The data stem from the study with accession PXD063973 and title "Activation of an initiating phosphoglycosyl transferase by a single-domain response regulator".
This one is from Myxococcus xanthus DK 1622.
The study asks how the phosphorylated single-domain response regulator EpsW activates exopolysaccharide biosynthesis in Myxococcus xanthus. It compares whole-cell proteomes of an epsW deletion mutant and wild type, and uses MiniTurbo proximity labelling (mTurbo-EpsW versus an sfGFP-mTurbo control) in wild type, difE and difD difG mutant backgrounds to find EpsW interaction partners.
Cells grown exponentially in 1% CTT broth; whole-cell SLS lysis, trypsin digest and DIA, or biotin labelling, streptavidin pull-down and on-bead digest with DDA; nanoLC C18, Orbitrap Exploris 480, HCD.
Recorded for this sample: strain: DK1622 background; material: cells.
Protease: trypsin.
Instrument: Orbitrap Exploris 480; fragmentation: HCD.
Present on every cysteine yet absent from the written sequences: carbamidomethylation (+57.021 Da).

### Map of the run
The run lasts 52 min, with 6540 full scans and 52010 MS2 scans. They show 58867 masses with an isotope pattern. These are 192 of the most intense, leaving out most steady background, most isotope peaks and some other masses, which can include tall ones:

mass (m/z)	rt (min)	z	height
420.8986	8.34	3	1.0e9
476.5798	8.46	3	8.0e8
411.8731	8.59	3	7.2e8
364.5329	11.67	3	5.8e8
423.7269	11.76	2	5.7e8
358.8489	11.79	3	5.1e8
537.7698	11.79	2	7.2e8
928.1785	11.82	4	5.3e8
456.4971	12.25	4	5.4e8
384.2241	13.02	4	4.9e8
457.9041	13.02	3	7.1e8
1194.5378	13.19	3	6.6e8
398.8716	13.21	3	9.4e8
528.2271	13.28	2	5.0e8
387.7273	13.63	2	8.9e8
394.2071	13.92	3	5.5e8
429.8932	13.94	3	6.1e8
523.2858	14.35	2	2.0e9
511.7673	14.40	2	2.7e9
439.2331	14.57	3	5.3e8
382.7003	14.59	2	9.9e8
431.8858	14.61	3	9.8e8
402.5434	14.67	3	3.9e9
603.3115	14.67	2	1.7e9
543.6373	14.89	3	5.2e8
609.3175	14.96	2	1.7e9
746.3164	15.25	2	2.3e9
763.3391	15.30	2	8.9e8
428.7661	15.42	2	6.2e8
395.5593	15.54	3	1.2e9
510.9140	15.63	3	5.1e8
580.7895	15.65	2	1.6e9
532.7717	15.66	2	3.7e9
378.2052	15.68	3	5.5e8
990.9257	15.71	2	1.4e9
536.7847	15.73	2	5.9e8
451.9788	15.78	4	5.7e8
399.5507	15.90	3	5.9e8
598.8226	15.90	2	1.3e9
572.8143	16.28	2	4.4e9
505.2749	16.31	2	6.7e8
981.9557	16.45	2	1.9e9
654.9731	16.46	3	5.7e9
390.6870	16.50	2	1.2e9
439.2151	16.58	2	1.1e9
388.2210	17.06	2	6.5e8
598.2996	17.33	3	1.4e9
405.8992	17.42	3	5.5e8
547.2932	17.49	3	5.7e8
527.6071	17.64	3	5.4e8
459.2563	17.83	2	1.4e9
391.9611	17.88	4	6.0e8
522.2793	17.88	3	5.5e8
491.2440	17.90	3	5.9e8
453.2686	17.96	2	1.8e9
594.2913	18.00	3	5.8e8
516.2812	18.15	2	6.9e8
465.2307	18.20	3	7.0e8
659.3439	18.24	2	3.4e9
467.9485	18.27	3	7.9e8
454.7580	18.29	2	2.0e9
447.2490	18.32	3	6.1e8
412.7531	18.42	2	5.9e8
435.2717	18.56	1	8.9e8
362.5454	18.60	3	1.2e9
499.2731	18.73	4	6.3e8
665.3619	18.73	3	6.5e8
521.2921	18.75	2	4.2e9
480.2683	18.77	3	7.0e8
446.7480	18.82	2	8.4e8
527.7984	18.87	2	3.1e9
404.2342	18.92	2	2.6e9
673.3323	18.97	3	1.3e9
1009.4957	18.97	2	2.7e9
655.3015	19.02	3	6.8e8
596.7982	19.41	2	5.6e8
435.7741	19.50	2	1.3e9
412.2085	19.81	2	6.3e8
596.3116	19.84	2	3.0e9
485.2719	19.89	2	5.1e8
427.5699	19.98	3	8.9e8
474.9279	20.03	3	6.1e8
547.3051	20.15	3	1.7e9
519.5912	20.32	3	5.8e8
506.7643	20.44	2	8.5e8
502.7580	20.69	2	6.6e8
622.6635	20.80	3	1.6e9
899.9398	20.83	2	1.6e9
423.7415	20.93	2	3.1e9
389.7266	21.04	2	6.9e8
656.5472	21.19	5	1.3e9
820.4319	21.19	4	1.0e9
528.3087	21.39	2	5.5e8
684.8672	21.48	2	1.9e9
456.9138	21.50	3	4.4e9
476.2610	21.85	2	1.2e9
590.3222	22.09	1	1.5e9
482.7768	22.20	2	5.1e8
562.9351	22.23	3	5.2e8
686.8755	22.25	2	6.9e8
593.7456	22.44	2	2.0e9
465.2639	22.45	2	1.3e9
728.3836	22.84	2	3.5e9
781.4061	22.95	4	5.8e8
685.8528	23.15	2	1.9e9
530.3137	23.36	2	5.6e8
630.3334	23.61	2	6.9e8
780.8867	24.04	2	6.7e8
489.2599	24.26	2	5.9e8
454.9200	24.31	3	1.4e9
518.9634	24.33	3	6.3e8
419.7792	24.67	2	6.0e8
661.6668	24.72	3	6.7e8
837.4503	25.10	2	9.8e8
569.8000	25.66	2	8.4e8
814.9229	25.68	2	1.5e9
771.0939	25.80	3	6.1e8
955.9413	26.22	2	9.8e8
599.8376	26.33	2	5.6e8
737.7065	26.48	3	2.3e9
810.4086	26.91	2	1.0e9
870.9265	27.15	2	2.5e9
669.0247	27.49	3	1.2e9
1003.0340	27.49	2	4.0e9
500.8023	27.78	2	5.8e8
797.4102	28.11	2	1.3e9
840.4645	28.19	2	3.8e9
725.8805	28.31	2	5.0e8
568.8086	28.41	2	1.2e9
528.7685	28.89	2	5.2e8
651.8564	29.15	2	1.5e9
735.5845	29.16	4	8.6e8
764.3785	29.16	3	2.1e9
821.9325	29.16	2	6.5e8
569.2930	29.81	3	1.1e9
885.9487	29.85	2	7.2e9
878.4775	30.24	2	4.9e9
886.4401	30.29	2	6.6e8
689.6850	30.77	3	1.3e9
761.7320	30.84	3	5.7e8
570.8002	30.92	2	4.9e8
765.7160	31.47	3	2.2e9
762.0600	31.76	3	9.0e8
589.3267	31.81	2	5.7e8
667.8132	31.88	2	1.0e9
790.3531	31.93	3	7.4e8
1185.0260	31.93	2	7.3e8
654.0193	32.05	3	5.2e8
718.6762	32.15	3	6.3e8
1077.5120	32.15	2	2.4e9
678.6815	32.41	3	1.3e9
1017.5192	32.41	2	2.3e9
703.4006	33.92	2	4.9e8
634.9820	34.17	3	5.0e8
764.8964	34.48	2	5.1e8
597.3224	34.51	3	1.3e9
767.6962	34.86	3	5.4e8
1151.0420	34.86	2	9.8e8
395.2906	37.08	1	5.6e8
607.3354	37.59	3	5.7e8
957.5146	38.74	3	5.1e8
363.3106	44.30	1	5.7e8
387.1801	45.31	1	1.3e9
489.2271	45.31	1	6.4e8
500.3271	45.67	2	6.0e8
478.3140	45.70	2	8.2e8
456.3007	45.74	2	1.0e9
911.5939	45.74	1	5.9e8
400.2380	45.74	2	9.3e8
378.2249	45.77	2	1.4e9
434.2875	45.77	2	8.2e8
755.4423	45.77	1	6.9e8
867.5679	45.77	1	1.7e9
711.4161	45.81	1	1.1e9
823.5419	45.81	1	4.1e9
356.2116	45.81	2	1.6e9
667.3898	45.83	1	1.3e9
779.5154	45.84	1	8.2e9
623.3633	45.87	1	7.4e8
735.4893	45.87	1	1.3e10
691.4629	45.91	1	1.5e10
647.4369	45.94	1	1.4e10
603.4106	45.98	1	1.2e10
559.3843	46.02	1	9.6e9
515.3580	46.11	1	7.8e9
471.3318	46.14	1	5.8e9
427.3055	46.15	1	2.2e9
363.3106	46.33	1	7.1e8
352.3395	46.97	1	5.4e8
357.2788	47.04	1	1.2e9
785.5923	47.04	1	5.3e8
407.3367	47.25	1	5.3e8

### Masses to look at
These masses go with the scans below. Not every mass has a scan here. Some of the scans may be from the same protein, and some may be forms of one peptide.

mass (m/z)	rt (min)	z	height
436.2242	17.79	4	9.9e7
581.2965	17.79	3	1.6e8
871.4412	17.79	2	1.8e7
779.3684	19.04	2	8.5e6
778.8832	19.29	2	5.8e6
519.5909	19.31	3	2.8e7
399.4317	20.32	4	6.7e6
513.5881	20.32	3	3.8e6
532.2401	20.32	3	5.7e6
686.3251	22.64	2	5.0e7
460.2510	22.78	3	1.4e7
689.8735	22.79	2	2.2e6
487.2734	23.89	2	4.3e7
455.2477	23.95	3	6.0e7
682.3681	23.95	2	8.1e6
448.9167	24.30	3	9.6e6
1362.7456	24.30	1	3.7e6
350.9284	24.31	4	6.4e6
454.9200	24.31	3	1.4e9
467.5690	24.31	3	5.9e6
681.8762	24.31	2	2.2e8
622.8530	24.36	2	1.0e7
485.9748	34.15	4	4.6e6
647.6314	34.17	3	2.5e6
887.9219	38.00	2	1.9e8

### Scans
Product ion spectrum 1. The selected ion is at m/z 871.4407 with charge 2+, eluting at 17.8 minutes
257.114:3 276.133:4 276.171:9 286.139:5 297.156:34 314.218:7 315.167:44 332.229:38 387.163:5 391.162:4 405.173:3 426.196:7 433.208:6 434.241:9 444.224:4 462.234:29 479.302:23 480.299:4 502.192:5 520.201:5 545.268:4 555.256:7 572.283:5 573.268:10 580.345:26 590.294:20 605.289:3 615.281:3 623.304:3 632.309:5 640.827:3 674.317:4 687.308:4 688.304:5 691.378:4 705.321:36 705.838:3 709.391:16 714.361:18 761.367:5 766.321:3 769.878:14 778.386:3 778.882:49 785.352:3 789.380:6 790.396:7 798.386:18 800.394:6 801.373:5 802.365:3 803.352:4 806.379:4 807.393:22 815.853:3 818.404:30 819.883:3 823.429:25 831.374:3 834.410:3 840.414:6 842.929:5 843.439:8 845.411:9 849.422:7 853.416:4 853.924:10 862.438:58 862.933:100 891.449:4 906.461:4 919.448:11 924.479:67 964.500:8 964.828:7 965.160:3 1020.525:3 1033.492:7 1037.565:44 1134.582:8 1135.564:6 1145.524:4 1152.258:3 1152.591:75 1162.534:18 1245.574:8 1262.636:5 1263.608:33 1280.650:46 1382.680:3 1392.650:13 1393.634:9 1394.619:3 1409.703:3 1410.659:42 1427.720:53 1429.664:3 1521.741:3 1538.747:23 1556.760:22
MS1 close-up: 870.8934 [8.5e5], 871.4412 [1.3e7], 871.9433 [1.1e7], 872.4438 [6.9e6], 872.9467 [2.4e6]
Candidates, best first:
1. GKEFQDITNETFKGK - almost certain
Peak labels:
  332.229 y3
  479.302 y4
  580.345 y5
  709.391 y6
  823.429 y7
  924.479 y8
  1037.565 y9
  1152.591 y10
  1280.650 y11
  640.827 y11^2
  1427.720 y12
  714.361 y12^2
  1556.760 y13
  778.882 y13^2
  842.929 y14^2
  315.167 b3
  462.234 b4
  590.294 b5
  705.321 b6
  818.404 b7
  919.448 b8
  1033.492 b9
  1162.534 b10
  1410.659 b12
  705.838 b12^2
  1538.747 b13
  769.878 b13^2
  798.386 b14^2
  314.218 y3-18
  691.378 y6-18
  906.461 y8-18
  1020.525 y9-17
  1134.582 y10-18
  1135.564 y10-17
  1262.636 y11-18
  1409.703 y12-18
  834.410 y14-17^2
  297.156 b3-18
  444.224 b4-18
  572.283 b5-18
  573.268 b5-17
  687.308 b6-18
  800.394 b7-18
  801.373 b7-17
  1145.524 b10-17
  1245.574 b11-18
  1392.650 b12-18
  1393.634 b12-17
  1521.741 b13-17
  761.367 b13-17^2
  789.380 b14-18^2
  434.241 a4
  862.438 precursor-18^2
  862.933 precursor-17^2
  276.133 FQ internal
  276.171 FK internal
  391.162 FQD internal
  520.201 EFQD internal

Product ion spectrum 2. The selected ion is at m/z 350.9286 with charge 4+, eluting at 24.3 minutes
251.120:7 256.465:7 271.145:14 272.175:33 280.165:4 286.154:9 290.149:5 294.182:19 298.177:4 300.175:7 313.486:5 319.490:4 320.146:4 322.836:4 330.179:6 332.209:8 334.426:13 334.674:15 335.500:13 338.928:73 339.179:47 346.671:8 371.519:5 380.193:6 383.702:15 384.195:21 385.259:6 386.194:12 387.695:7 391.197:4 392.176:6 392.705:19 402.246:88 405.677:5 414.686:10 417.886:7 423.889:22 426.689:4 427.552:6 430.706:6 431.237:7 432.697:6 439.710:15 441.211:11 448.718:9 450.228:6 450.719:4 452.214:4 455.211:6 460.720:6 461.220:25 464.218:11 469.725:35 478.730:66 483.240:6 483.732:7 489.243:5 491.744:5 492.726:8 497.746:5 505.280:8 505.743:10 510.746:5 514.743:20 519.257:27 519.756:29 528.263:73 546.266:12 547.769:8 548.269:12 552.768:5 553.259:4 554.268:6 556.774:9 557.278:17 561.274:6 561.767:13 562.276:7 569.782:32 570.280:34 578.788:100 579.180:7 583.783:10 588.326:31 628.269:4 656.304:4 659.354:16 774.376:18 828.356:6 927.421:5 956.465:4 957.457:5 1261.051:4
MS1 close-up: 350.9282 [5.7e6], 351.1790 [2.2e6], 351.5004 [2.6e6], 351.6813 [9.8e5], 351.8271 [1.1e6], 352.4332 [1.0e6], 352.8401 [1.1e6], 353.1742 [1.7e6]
Candidates, best first:
1. MLTVGDKIPNFK, carrying a calcium ion in place of two protons (+37.947 Da) at an undetermined site - highly likely
Peak labels:
  294.182 y2
  505.280 y4
  956.465 y8
  478.730 y8^2
  319.490 y8^3
  528.263 y9^2
  578.788 y10^2
  386.194 y10^3
  423.889 y11^3
  392.176 b7^2
  448.718 b8^2
  554.268 b10^2
  391.197 y3-17
  441.211 y7-18^2
  469.725 y8-18^2
  519.257 y9-18^2
  519.756 y9-17^2
  569.782 y10-18^2
  570.280 y10-17^2
  439.710 b8-18^2
  346.671 precursor-17^4

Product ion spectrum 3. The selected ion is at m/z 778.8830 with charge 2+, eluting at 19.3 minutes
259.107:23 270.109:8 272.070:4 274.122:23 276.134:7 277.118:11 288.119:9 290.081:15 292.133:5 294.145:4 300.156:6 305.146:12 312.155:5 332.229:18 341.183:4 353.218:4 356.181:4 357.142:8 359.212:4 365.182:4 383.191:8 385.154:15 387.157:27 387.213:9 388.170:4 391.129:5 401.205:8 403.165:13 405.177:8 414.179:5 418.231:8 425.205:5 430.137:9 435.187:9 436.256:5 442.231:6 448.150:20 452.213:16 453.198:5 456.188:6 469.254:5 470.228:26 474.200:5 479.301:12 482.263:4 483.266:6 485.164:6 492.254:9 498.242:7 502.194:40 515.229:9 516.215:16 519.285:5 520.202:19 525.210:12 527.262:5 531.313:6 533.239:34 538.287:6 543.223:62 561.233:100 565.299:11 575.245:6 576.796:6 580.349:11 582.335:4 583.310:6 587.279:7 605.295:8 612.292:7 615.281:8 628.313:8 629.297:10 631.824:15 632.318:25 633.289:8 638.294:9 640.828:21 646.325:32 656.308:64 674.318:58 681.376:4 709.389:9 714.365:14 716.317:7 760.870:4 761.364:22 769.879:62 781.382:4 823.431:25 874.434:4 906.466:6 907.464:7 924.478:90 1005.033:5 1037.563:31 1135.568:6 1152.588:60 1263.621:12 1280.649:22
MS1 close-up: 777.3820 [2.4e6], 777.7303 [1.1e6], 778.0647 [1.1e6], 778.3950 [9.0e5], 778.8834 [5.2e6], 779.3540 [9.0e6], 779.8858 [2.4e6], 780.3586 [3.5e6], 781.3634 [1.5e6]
Relative to scan 1, this peptide measures about 185.12 Da lighter. Shared peaks include that scan's y6, y7, y8, y9, y10, y11, y11^2 and y12^2. Shifted by that mass: scan 1's b4 to 277.118 (b2 here), b5 to 405.177 (b3 here), b6 to 520.202 (b4 here), b7 to 633.289 (b5 here).
Candidates, best first:
1. EFQDITNETFKGK - almost certain
Peak labels:
  332.229 y3
  479.301 y4
  580.349 y5
  709.389 y6
  823.431 y7
  924.478 y8
  1037.563 y9
  519.285 y9^2
  1152.588 y10
  576.796 y10^2
  1280.649 y11
  640.828 y11^2
  714.365 y12^2
  277.118 b2
  405.177 b3
  520.202 b4
  633.289 b5
  906.466 y8-18
  907.464 y8-17
  1135.568 y10-17
  1263.621 y11-17
  631.824 y11-18^2
  632.318 y11-17^2
  259.107 b2-18
  502.194 b4-18
  615.281 b5-18
  716.317 b6-18
  605.295 a5
  769.879 precursor-18^2

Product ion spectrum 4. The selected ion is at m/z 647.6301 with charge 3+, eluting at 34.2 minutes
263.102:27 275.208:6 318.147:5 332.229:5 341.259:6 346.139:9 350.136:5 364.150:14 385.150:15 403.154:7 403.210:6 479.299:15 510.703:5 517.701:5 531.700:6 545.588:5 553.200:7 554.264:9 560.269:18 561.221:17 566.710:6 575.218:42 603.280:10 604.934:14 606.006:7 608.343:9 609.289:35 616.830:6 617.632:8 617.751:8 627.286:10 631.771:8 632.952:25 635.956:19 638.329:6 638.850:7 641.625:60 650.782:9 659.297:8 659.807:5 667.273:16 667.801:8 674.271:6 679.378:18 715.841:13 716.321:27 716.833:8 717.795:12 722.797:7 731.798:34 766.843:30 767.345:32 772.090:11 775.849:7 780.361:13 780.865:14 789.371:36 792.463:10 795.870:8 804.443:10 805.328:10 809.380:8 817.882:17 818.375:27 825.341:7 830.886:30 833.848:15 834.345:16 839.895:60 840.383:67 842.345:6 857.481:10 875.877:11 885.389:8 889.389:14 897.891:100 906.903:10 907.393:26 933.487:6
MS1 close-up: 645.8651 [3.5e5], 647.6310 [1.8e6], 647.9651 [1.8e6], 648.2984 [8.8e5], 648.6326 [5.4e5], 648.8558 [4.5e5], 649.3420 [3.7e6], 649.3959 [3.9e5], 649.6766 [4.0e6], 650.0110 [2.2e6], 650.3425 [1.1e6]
Candidates, best first:
1. DFTFICPTEIAEFGKK, carrying a calcium ion in place of two protons (+37.947 Da) at an undetermined site - highly likely
Peak labels:
  275.208 y2
  332.229 y3
  479.299 y4
  608.343 y5
  679.378 y6
  792.463 y7
  659.297 y11^2
  715.841 y12^2
  789.371 y13^2
  839.895 y14^2
  560.269 y14^3
  609.289 y15^3
  263.102 b2
  364.150 b3
  897.891 b15^2
  650.782 y11-17^2
  780.361 y13-18^2
  780.865 y13-17^2
  830.886 y14-18^2
  346.139 b3-18
  641.625 precursor-18^3

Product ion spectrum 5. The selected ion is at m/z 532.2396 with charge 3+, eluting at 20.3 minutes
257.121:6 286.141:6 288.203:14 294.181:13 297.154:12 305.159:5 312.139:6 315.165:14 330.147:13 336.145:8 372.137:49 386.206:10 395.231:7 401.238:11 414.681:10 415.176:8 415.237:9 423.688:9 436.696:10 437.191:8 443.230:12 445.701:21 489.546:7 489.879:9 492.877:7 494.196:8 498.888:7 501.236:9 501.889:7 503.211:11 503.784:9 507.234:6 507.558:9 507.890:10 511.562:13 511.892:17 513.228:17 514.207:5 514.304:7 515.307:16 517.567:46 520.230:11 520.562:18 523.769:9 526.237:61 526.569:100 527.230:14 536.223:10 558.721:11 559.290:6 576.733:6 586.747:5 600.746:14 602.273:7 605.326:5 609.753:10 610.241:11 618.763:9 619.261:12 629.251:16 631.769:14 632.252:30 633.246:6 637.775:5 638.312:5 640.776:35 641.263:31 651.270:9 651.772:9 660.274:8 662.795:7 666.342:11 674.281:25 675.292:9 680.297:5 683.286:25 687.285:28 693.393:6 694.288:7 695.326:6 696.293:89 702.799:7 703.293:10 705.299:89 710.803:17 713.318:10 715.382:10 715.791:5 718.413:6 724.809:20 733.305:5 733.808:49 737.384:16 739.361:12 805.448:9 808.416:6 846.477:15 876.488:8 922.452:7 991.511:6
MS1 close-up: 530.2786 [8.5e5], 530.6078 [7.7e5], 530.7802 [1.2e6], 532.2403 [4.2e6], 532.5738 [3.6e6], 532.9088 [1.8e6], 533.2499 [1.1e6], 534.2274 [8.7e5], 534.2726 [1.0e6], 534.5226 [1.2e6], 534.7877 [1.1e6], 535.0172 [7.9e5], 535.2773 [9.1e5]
Relative to scan 1, this peptide measures about 147.17 Da lighter. Shared peaks include that scan's b3. Shifted by that mass, divided by the ion's charge: that scan's b14^2 to 724.809 (b12^2 here), y12^2 to 640.776 (y10^2 here), y13^2 to 705.299 (y11^2 here).
Candidates, best first:
1. GKEFQDITNETFK + a calcium ion in place of two protons (+37.947 Da) (site open) - highly likely
Peak labels:
  294.181 y2
  395.231 y3
  638.312 y5
  739.361 y6
  503.211 y8^2
  640.776 y10^2
  705.299 y11^2
  315.165 b3
  372.137 b6^2
  536.223 b9^2
  600.746 b10^2
  651.270 b11^2
  724.809 b12^2
  631.769 y10-18^2
  696.293 y11-18^2
  297.154 b3-18
  715.791 b12-18^2
  526.237 precursor-18^3
  526.569 precursor-17^3
  651.772 b11^2+i

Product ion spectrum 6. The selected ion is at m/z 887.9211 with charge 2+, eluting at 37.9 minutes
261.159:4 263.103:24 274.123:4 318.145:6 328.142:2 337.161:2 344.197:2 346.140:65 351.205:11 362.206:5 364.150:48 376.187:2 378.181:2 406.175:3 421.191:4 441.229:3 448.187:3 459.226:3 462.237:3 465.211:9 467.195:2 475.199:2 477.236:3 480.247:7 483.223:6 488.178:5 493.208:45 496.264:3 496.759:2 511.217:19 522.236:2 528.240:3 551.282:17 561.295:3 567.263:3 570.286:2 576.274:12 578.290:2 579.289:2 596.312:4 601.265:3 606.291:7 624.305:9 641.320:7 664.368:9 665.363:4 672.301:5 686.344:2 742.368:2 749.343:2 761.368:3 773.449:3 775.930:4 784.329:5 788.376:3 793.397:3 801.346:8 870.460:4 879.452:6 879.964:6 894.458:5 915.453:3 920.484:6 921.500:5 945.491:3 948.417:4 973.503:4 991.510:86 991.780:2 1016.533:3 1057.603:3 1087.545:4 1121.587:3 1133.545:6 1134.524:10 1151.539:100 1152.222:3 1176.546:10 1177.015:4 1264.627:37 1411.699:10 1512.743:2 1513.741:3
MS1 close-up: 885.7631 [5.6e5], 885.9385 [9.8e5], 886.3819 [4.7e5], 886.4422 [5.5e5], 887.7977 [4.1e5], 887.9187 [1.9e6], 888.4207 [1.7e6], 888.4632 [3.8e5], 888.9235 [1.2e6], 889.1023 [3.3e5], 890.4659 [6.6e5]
Relative to scan 4, the neutral mass is about 166.04 Da lighter. Shared peaks include that scan's b2 and b3. Moved by the same mass, divided by the ion's charge: scan 4's y11^2 to 576.274 (y10^2 here).
Candidates, best first:
1. DFTFICPTEIAEFGK - almost certain
Peak labels:
  351.205 y3
  480.247 y4
  551.282 y5
  664.368 y6
  894.458 y8
  991.510 y9
  496.264 y9^2
  1151.539 y10
  576.274 y10^2
  1264.627 y11
  1411.699 y12
  1512.743 y13
  263.103 b2
  364.150 b3
  511.217 b4
  624.305 b5
  784.329 b6
  462.237 y4-18
  973.503 y9-18
  1133.545 y10-18
  1134.524 y10-17
  567.263 y10-18^2
  346.140 b3-18
  493.208 b4-18
  606.291 b5-18
  483.223 a4
  596.312 a5
  261.159 FI internal
  274.123 IC internal
  344.197 TFI-18 internal
  362.206 TFI internal
  421.191 FIC internal
  488.178 CPTE internal
  522.236 TFIC internal
  1513.741 y13+i

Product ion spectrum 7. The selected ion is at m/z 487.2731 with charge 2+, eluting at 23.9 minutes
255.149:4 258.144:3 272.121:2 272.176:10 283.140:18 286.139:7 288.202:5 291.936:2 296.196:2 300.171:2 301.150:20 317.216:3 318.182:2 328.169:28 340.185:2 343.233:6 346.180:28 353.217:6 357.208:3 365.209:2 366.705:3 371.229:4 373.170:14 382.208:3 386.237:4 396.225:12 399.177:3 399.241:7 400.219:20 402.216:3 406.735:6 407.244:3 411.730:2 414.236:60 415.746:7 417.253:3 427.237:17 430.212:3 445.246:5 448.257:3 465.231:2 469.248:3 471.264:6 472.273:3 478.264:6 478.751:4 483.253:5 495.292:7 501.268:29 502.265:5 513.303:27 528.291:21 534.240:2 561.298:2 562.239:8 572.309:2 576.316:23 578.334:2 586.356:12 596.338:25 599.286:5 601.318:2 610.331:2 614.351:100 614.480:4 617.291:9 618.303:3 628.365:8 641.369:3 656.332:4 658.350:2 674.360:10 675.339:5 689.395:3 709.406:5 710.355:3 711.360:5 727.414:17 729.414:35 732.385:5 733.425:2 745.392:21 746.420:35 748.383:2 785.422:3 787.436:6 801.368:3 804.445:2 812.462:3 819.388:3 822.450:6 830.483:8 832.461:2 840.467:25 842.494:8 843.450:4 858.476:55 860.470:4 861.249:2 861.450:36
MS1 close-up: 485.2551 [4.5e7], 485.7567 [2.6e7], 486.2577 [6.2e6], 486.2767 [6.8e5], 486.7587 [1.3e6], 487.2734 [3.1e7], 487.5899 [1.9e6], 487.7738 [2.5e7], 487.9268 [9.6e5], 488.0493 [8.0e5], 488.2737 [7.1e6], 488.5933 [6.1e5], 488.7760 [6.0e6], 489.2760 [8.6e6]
Candidates, best first:
1. MLTVGDKIP - almost certain
Peak labels:
  472.273 y4
  628.365 y6
  729.414 y7
  365.209 y7^2
  842.494 y8
  346.180 b3
  445.246 b4
  502.265 b5
  617.291 b6
  745.392 b7
  858.476 b8
  328.169 b3-18
  427.237 b4-18
  599.286 b6-18
  840.467 b8-18
  318.182 a3
  417.253 a4
  478.264 precursor-18^2
  478.751 precursor-17^2
  258.144 TVG internal
  272.121 VGD internal
  301.150 GDK internal
  371.229 LTVG internal
  373.170 TVGD internal
  400.219 VGDK internal
  414.236 GDKI internal

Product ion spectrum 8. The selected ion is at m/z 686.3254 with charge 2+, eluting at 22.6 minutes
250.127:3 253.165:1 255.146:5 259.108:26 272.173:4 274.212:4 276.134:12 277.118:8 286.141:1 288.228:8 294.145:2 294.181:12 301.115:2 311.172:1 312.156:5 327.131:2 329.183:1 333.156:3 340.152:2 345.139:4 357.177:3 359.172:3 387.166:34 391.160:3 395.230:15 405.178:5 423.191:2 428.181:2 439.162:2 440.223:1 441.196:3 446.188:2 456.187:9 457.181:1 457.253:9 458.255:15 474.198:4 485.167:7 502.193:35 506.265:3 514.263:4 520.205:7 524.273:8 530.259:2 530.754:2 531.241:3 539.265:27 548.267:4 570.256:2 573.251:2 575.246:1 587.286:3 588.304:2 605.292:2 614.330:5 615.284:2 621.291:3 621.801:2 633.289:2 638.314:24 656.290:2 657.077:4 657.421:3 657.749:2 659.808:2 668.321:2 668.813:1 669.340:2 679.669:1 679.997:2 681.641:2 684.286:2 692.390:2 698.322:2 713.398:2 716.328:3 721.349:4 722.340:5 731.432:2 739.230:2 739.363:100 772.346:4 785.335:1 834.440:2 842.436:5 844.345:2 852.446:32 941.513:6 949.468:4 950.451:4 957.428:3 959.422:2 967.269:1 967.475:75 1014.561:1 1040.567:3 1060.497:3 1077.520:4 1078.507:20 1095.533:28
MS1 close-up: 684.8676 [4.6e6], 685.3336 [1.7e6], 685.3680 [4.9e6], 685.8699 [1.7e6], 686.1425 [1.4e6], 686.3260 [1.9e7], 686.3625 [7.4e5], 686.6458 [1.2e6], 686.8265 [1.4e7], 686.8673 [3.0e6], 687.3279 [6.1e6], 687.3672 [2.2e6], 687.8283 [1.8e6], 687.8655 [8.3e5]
Relative to scan 3, this peptide measures about 185.12 Da lighter. Recurring here: that scan's b2, b3, b4 and b5. Shifted by that mass: that scan's y4 to 294.181 (y2 here), y5 to 395.230 (y3 here), y6 to 524.273 (y4 here), y7 to 638.314 (y5 here), y8 to 739.363 (y6 here).
Candidates, best first:
1. EFQDITNETFK - almost certain
Peak labels:
  294.181 y2
  395.230 y3
  524.273 y4
  638.314 y5
  739.363 y6
  852.446 y7
  967.475 y8
  1095.533 y9
  548.267 y9^2
  621.801 y10^2
  277.118 b2
  405.178 b3
  520.205 b4
  633.289 b5
  506.265 y4-18
  621.291 y5-17
  721.349 y6-18
  722.340 y6-17
  834.440 y7-18
  949.468 y8-18
  950.451 y8-17
  1077.520 y9-18
  1078.507 y9-17
  539.265 y9-18^2
  259.108 b2-18
  387.166 b3-18
  502.193 b4-18
  716.328 b6-18
  605.292 a5
  276.134 FQ internal
  311.172 ITN-18 internal
  327.131 TNE-18 internal
  329.183 ITN internal
  345.139 TNE internal
  357.177 QDI internal
  391.160 FQD internal
  446.188 TNET internal

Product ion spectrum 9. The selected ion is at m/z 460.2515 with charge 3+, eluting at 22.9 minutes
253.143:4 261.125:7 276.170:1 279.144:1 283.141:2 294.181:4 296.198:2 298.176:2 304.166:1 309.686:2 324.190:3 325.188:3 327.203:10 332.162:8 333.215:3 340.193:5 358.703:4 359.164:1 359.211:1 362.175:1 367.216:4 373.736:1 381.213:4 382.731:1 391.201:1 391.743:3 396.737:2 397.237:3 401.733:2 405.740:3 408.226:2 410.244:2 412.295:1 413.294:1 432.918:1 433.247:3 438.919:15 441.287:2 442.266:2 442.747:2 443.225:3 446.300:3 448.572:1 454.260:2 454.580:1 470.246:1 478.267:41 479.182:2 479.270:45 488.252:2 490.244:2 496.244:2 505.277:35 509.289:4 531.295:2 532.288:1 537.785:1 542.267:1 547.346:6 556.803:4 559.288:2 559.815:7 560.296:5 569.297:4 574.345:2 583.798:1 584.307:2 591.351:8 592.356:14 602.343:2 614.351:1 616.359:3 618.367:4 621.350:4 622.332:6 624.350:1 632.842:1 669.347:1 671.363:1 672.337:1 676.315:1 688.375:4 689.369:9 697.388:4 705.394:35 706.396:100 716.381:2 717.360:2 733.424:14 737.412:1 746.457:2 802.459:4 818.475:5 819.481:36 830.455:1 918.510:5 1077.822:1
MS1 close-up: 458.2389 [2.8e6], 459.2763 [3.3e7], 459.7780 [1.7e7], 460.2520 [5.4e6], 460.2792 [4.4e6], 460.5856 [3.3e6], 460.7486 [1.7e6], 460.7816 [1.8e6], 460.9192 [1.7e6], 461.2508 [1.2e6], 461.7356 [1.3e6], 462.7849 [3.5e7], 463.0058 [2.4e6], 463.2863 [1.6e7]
Candidates, best first:
1. M(+15.99)LTVGDKIPNFK - almost certain
Peak labels:
  294.181 y2
  408.226 y3
  505.277 y4
  253.143 y4^2
  618.367 y5
  309.686 y5^2
  746.457 y6
  373.736 y6^2
  918.510 y8
  509.289 y9^2
  559.815 y10^2
  616.359 y11^2
  261.125 b2
  362.175 b3
  276.170 y2-18
  391.201 y3-17
  488.252 y4-17
  298.176 b3-64
  443.225 b4-18
  569.297 b6-64
  697.388 b7-64
  438.919 precursor-64^3
  454.580 precursor-17^3
Likely co-fragmented peptide: VLNLPYAK [z=2] - b3 327.203, y3 381.213, y4 478.267, y5 591.351, y6 705.394, y7 818.475

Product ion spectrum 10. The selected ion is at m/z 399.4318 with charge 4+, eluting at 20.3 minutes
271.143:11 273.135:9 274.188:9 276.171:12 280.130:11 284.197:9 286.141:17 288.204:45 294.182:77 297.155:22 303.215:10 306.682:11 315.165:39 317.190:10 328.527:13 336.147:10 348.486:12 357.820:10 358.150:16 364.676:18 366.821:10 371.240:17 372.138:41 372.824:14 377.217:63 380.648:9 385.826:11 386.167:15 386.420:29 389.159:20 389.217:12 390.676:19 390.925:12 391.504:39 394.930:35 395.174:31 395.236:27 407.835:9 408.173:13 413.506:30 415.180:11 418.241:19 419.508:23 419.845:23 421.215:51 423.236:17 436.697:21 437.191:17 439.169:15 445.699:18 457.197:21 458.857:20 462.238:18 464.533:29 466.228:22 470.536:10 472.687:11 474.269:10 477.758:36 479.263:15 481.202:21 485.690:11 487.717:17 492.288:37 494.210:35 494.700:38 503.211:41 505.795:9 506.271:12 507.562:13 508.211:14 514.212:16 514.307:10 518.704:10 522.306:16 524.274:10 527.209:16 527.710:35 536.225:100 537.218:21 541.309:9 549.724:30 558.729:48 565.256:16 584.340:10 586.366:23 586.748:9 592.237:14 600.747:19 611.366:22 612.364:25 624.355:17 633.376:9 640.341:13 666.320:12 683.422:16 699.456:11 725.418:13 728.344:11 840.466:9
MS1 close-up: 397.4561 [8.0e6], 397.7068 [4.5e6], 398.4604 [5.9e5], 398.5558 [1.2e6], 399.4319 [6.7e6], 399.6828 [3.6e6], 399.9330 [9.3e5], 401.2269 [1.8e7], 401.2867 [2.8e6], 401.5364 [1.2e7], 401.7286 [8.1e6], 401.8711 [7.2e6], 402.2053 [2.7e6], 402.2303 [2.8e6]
The same neutral mass as scan 5, at another charge and at about the same time. Recurring here: scan 5's b3, b6^2, b9^2, b10^2, y2, y3 and y8^2.
Candidates, best first:
1. GKEFQDITNETFK plus a calcium ion in place of two protons (+37.947 Da), site not determined - highly likely
Peak labels:
  294.182 y2
  395.236 y3
  524.274 y4
  503.211 y8^2
  315.165 b3
  462.238 b4
  372.138 b6^2
  536.225 b9^2
  600.747 b10^2
  276.171 y2-18
  377.217 y3-18
  506.271 y4-18
  494.210 y8-18^2
  494.700 y8-17^2
  558.729 y9-17^2
  297.155 b3-18
  527.710 b9-17^2
  592.237 b10-17^2
  394.930 precursor-18^4
  395.174 precursor-17^4

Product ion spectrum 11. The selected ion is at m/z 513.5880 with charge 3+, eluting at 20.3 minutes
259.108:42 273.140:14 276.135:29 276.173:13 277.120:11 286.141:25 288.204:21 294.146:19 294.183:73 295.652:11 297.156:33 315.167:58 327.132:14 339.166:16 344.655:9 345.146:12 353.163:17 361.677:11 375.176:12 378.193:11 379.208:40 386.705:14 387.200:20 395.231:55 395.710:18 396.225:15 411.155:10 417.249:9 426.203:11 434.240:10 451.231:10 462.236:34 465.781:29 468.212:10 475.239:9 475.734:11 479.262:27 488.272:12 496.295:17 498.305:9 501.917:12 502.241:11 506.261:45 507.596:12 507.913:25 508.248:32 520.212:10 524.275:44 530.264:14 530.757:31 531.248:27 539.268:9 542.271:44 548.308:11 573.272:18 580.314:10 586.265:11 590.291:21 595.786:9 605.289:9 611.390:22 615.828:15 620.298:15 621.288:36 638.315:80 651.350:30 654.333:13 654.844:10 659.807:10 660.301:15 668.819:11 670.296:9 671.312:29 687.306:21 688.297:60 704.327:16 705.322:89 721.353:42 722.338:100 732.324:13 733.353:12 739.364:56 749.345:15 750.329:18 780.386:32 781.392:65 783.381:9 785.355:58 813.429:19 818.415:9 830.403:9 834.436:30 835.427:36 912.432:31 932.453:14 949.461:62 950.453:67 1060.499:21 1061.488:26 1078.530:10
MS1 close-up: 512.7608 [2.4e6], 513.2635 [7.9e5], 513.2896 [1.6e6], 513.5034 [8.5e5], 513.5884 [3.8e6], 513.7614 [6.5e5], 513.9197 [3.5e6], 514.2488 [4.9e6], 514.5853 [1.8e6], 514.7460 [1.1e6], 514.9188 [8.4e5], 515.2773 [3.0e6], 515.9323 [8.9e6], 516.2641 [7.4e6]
Compared with scan 5, the neutral mass is about 55.95 Da lighter. The peaks in common include scan 5's b3, y2, y3 and y5. Moved by the same mass, divided by the ion's charge: that scan's b9^2 to 508.248, y8^2 to 475.239.
Candidates, best first:
1. GKEFQDIT(-18.01)NETFK - highly likely
Peak labels:
  294.183 y2
  395.231 y3
  524.275 y4
  638.315 y5
  721.353 y6
  834.436 y7
  949.461 y8
  475.239 y8^2
  539.268 y9^2
  315.167 b3
  462.236 b4
  590.291 b5
  295.652 b5^2
  705.322 b6
  353.163 b6^2
  818.415 b7
  451.231 b8^2
  508.248 b9^2
  276.173 y2-18
  506.261 y4-18
  620.298 y5-18
  621.288 y5-17
  704.327 y6-17
  932.453 y8-17
  1060.499 y9-17
  530.264 y9-18^2
  530.757 y9-17^2
  668.819 y11-17^2
  297.156 b3-18
  573.272 b5-17
  687.306 b6-18
  688.297 b6-17
  344.655 b6-17^2
  434.240 a4
  507.913 precursor-17^3
  259.108 EF-18 internal
  276.135 FQ internal
  277.120 EF internal
  327.132 T(-18.01)NE internal
  426.203 DIT(-18.01)N internal

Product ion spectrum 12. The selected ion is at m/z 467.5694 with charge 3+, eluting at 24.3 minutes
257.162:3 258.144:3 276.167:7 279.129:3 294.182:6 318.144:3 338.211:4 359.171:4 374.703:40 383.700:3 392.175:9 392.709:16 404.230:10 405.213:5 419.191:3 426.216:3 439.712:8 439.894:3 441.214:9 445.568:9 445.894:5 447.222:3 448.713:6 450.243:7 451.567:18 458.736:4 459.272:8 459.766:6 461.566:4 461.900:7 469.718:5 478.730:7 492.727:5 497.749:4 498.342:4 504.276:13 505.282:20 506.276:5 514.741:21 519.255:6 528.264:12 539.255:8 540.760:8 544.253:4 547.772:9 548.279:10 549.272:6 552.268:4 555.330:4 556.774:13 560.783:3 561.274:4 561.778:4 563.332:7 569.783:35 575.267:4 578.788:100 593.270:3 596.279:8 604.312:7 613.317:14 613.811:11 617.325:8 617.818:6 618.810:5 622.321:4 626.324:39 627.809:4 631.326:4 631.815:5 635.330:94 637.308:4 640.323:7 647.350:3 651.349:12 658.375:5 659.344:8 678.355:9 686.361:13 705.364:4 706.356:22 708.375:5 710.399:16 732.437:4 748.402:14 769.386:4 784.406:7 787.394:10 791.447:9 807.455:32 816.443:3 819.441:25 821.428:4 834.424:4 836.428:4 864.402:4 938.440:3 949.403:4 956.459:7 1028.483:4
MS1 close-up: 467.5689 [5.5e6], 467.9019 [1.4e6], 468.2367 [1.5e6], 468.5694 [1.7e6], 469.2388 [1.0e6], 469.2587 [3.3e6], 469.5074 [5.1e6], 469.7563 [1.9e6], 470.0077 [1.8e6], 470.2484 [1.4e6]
Same neutral mass and time as scan 2, whose b7^2, b8^2, y2, y4, y8, y8^2, y9^2 and y10^2 are here too. So it is probably the same peptide, though this scan can't settle it alone.
Candidates, best first: unidentified

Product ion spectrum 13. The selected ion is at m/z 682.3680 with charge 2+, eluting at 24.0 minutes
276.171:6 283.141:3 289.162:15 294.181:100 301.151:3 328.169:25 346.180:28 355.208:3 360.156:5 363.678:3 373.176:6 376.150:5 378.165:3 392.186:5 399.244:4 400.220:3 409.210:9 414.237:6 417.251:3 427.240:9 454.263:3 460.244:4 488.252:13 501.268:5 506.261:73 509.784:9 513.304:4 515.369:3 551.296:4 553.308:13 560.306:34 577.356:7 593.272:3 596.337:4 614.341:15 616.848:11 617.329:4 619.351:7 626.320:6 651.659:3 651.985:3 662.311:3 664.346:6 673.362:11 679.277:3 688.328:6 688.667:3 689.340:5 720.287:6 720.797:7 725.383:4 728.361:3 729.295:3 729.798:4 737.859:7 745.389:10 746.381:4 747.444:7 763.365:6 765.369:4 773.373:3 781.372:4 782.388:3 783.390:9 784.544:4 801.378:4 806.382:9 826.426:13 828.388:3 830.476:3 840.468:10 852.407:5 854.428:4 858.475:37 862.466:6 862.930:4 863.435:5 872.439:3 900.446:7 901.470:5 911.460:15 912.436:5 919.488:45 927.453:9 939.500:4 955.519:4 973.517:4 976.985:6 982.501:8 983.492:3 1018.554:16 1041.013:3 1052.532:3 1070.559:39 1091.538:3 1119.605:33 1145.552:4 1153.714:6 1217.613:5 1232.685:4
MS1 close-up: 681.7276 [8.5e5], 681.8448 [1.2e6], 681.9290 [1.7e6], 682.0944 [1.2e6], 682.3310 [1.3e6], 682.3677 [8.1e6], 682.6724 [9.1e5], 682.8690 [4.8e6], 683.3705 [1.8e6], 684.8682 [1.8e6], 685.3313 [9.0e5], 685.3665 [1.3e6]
Relative to scan 2, this peptide measures about 36.96 Da lighter. The peaks in common include that scan's y2. Moved by the same mass, divided by the ion's charge: scan 2's y8 to 919.488, y8^2 to 460.244, y9^2 to 509.784, y10^2 to 560.306.
Candidates, best first:
1. MLTVGDKIPN(+0.98)FK - almost certain
Peak labels:
  294.181 y2
  409.210 y3
  506.261 y4
  619.351 y5
  747.444 y6
  862.466 y7
  919.488 y8
  460.244 y8^2
  1018.554 y9
  509.784 y9^2
  1119.605 y10
  560.306 y10^2
  1232.685 y11
  616.848 y11^2
  346.180 b3
  745.389 b7
  858.475 b8
  955.519 b9
  1070.559 b10
  1217.613 b11
  276.171 y2-18
  392.186 y3-17
  488.252 y4-18
  901.470 y8-18
  501.268 y9-17^2
  551.296 y10-18^2
  328.169 b3-18
  427.240 b4-18
  728.361 b7-17
  840.468 b8-18
  1052.532 b10-18
  830.476 a8
  673.362 precursor-18^2
  301.151 GDK internal
  360.156 PN(+0.98)F internal
  400.220 VGDK internal
  414.237 GDKI internal
  454.263 DKIP internal

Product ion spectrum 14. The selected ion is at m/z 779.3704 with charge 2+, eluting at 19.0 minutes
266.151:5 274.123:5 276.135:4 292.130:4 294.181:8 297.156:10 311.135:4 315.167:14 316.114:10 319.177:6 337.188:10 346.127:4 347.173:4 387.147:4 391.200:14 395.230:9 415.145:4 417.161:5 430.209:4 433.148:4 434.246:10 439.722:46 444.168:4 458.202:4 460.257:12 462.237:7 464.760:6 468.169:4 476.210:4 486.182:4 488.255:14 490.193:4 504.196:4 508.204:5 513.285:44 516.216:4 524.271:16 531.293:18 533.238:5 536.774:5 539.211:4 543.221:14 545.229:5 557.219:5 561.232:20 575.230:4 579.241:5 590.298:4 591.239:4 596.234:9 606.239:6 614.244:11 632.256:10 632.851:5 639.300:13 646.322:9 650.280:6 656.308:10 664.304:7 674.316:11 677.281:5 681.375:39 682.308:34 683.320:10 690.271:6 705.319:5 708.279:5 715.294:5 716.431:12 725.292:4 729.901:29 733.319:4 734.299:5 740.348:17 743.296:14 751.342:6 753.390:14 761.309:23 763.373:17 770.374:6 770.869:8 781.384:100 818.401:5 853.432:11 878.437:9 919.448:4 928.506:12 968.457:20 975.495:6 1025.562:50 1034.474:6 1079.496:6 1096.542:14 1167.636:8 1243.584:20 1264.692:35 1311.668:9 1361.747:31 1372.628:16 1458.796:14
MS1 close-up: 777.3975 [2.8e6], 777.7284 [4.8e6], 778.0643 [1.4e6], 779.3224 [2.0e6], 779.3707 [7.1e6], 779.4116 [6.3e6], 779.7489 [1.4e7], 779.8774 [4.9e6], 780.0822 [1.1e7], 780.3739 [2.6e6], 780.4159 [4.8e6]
Relative to scan 11, this peptide measures about 18.98 Da heavier. The peaks in common include that scan's b3, b4, b5, b6, b7, y2, y3 and y4. Moved by the same mass: that scan's y6 to 740.348, y7 to 853.432, y8 to 968.457.
Candidates, best first:
1. GKEFQDITN(+0.98)ETFK - highly likely
Peak labels:
  294.181 y2
  395.230 y3
  524.271 y4
  639.300 y5
  740.348 y6
  853.432 y7
  968.457 y8
  1243.584 y10
  1372.628 y11
  315.167 b3
  462.237 b4
  590.298 b5
  705.319 b6
  818.401 b7
  919.448 b8
  1034.474 b9
  1079.496 y9-17
  297.156 b3-18
  770.374 precursor-18^2
  770.869 precursor-17^2

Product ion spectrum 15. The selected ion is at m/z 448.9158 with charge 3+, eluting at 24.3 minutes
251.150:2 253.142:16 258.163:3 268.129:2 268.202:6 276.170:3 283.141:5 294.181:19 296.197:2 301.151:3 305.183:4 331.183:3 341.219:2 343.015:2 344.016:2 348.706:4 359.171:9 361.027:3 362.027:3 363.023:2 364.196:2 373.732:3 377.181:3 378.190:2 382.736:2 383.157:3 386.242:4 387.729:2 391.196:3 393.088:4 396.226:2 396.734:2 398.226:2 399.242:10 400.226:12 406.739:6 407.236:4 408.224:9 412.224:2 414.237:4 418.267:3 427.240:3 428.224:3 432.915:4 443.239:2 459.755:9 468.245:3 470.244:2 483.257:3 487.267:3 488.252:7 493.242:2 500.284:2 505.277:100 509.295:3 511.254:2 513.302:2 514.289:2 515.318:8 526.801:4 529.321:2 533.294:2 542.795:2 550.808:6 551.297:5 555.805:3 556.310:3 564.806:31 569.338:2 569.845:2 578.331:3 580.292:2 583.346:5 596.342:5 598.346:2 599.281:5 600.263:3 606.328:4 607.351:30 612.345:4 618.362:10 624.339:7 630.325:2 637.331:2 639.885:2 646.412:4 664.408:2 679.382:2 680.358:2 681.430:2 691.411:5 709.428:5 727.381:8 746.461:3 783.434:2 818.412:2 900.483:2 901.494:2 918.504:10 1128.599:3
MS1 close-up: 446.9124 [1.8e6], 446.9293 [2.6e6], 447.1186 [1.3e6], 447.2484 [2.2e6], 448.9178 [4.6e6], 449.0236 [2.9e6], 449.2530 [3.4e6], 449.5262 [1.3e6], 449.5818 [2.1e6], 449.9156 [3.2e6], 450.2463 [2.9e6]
Relative to scan 13, the neutral mass is about 19.00 Da lighter. Shared peaks include scan 13's y2. Moved by the same mass, divided by the ion's charge: scan 13's y10^2 to 550.808, y11^2 to 607.351.
Candidates, best first:
1. MLT(-18.01)VGDKIPNFK - highly likely
Peak labels:
  294.181 y2
  408.224 y3
  505.277 y4
  253.142 y4^2
  618.362 y5
  746.461 y6
  373.732 y6^2
  918.504 y8
  459.755 y8^2
  509.295 y9^2
  550.808 y10^2
  607.351 y11^2
  427.240 b4
  599.281 b6
  727.381 b7
  364.196 b7^2
  276.170 y2-18
  391.196 y3-17
  487.267 y4-18
  488.252 y4-17
  500.284 y9-18^2
  598.346 y11-18^2
  412.224 b8-17^2
  399.242 a4
  443.239 precursor-17^3
  296.197 LT(-18.01)V internal
  301.151 GDK internal
  359.171 PNF internal
  414.237 GDKI internal

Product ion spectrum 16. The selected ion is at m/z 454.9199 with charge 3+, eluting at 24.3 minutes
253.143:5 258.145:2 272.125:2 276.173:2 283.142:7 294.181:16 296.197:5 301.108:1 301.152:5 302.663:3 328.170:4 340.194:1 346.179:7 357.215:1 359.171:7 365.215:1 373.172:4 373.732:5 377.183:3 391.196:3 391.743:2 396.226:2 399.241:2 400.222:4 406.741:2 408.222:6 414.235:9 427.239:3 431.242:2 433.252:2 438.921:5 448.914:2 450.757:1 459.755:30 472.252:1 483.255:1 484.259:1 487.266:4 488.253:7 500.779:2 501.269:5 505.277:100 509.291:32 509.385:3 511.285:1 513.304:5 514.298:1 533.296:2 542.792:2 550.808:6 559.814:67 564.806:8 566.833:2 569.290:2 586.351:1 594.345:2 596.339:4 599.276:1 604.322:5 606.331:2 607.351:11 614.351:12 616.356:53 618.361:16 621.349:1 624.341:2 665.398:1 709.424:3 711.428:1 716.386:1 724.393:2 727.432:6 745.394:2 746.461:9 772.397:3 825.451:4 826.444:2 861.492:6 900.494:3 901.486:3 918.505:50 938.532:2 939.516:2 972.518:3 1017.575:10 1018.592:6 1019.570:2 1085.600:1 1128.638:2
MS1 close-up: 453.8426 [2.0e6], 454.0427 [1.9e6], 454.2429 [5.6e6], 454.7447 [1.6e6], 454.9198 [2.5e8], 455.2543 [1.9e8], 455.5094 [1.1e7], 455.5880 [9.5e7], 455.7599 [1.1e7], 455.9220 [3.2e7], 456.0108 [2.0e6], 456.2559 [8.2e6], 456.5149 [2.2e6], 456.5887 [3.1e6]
Relative to scan 13, this peptide measures about 0.98 Da lighter. Shared peaks include scan 13's b3, b7 and y2. Shifted by that mass: scan 13's y3 to 408.222, y4 to 505.277, y5 to 618.361, y6 to 746.461, y8 to 918.505.
Candidates, best first:
1. MLTVGDKIPNFK - almost certain
Peak labels:
  294.181 y2
  408.222 y3
  505.277 y4
  253.143 y4^2
  618.361 y5
  746.461 y6
  373.732 y6^2
  431.242 y7^2
  918.505 y8
  459.755 y8^2
  1017.575 y9
  509.291 y9^2
  559.814 y10^2
  616.356 y11^2
  346.179 b3
  745.394 b7
  276.173 y2-18
  391.196 y3-17
  487.266 y4-18
  488.253 y4-17
  365.215 y6-17^2
  900.494 y8-18
  901.486 y8-17
  500.779 y9-17^2
  550.808 y10-18^2
  607.351 y11-18^2
  328.170 b3-18
  427.239 b4-18
  484.259 b5-18
  448.914 precursor-18^3
  258.145 TVG internal
  272.125 VGD internal
  301.152 GDK internal
  357.215 DKI internal
  359.171 PNF internal
  373.172 TVGD internal
  400.222 VGDK internal
  414.235 GDKI internal

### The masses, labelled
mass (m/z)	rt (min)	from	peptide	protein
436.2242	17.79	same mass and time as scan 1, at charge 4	GKEFQDITNETFKGK	ahpC
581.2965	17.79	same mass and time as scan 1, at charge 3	GKEFQDITNETFKGK	ahpC
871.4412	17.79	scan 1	GKEFQDITNETFKGK	ahpC
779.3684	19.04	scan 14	GKEFQDITN(+0.98)ETFK	ahpC
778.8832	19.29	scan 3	EFQDITNETFKGK	ahpC
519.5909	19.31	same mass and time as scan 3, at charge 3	EFQDITNETFKGK	ahpC
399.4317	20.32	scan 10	GKEFQDITNETFK, carrying a calcium ion in place of two protons (+37.947 Da) at an undetermined site	ahpC
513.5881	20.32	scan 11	GKEFQDIT(-18.01)NETFK	ahpC
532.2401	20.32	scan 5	GKEFQDITNETFK plus a calcium ion in place of two protons (+37.947 Da), site not determined	ahpC
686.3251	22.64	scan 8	EFQDITNETFK	ahpC
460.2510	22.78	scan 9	M(+15.99)LTVGDKIPNFK	ahpC
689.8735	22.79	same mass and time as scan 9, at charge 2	M(+15.99)LTVGDKIPNFK	ahpC
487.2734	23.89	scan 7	MLTVGDKIP	ahpC
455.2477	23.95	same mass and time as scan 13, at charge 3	MLTVGDKIPN(+0.98)FK	ahpC
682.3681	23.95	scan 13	MLTVGDKIPN(+0.98)FK	ahpC
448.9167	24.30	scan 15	MLT(-18.01)VGDKIPNFK	ahpC
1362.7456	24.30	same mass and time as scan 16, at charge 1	MLTVGDKIPNFK	ahpC
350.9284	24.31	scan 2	MLTVGDKIPNFK + a calcium ion in place of two protons (+37.947 Da) (site open)	ahpC
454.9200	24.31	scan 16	MLTVGDKIPNFK	ahpC
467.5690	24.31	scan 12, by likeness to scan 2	MLTVGDKIPNFK plus a calcium ion in place of two protons (+37.947 Da), site not determined	ahpC
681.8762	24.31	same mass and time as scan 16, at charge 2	MLTVGDKIPNFK	ahpC
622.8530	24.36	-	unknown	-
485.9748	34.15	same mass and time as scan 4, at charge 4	DFTFICPTEIAEFGKK with a calcium ion in place of two protons (+37.947 Da) (unlocalised)	ahpC
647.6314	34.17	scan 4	DFTFICPTEIAEFGKK + a calcium ion in place of two protons (+37.947 Da) (site open)	ahpC
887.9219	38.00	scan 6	DFTFICPTEIAEFGK	ahpC

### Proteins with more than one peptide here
- Scans 1, 2, 3, 4, 5, 6, 7, 8, 9, 10, 11, 13, 14, 15 and 16: 8 peptides of Alkyl hydroperoxide reductase C (ahpC, Q1DC07). These scans cover residues 1-12, 22-36 and 46-61 of its 184 residues.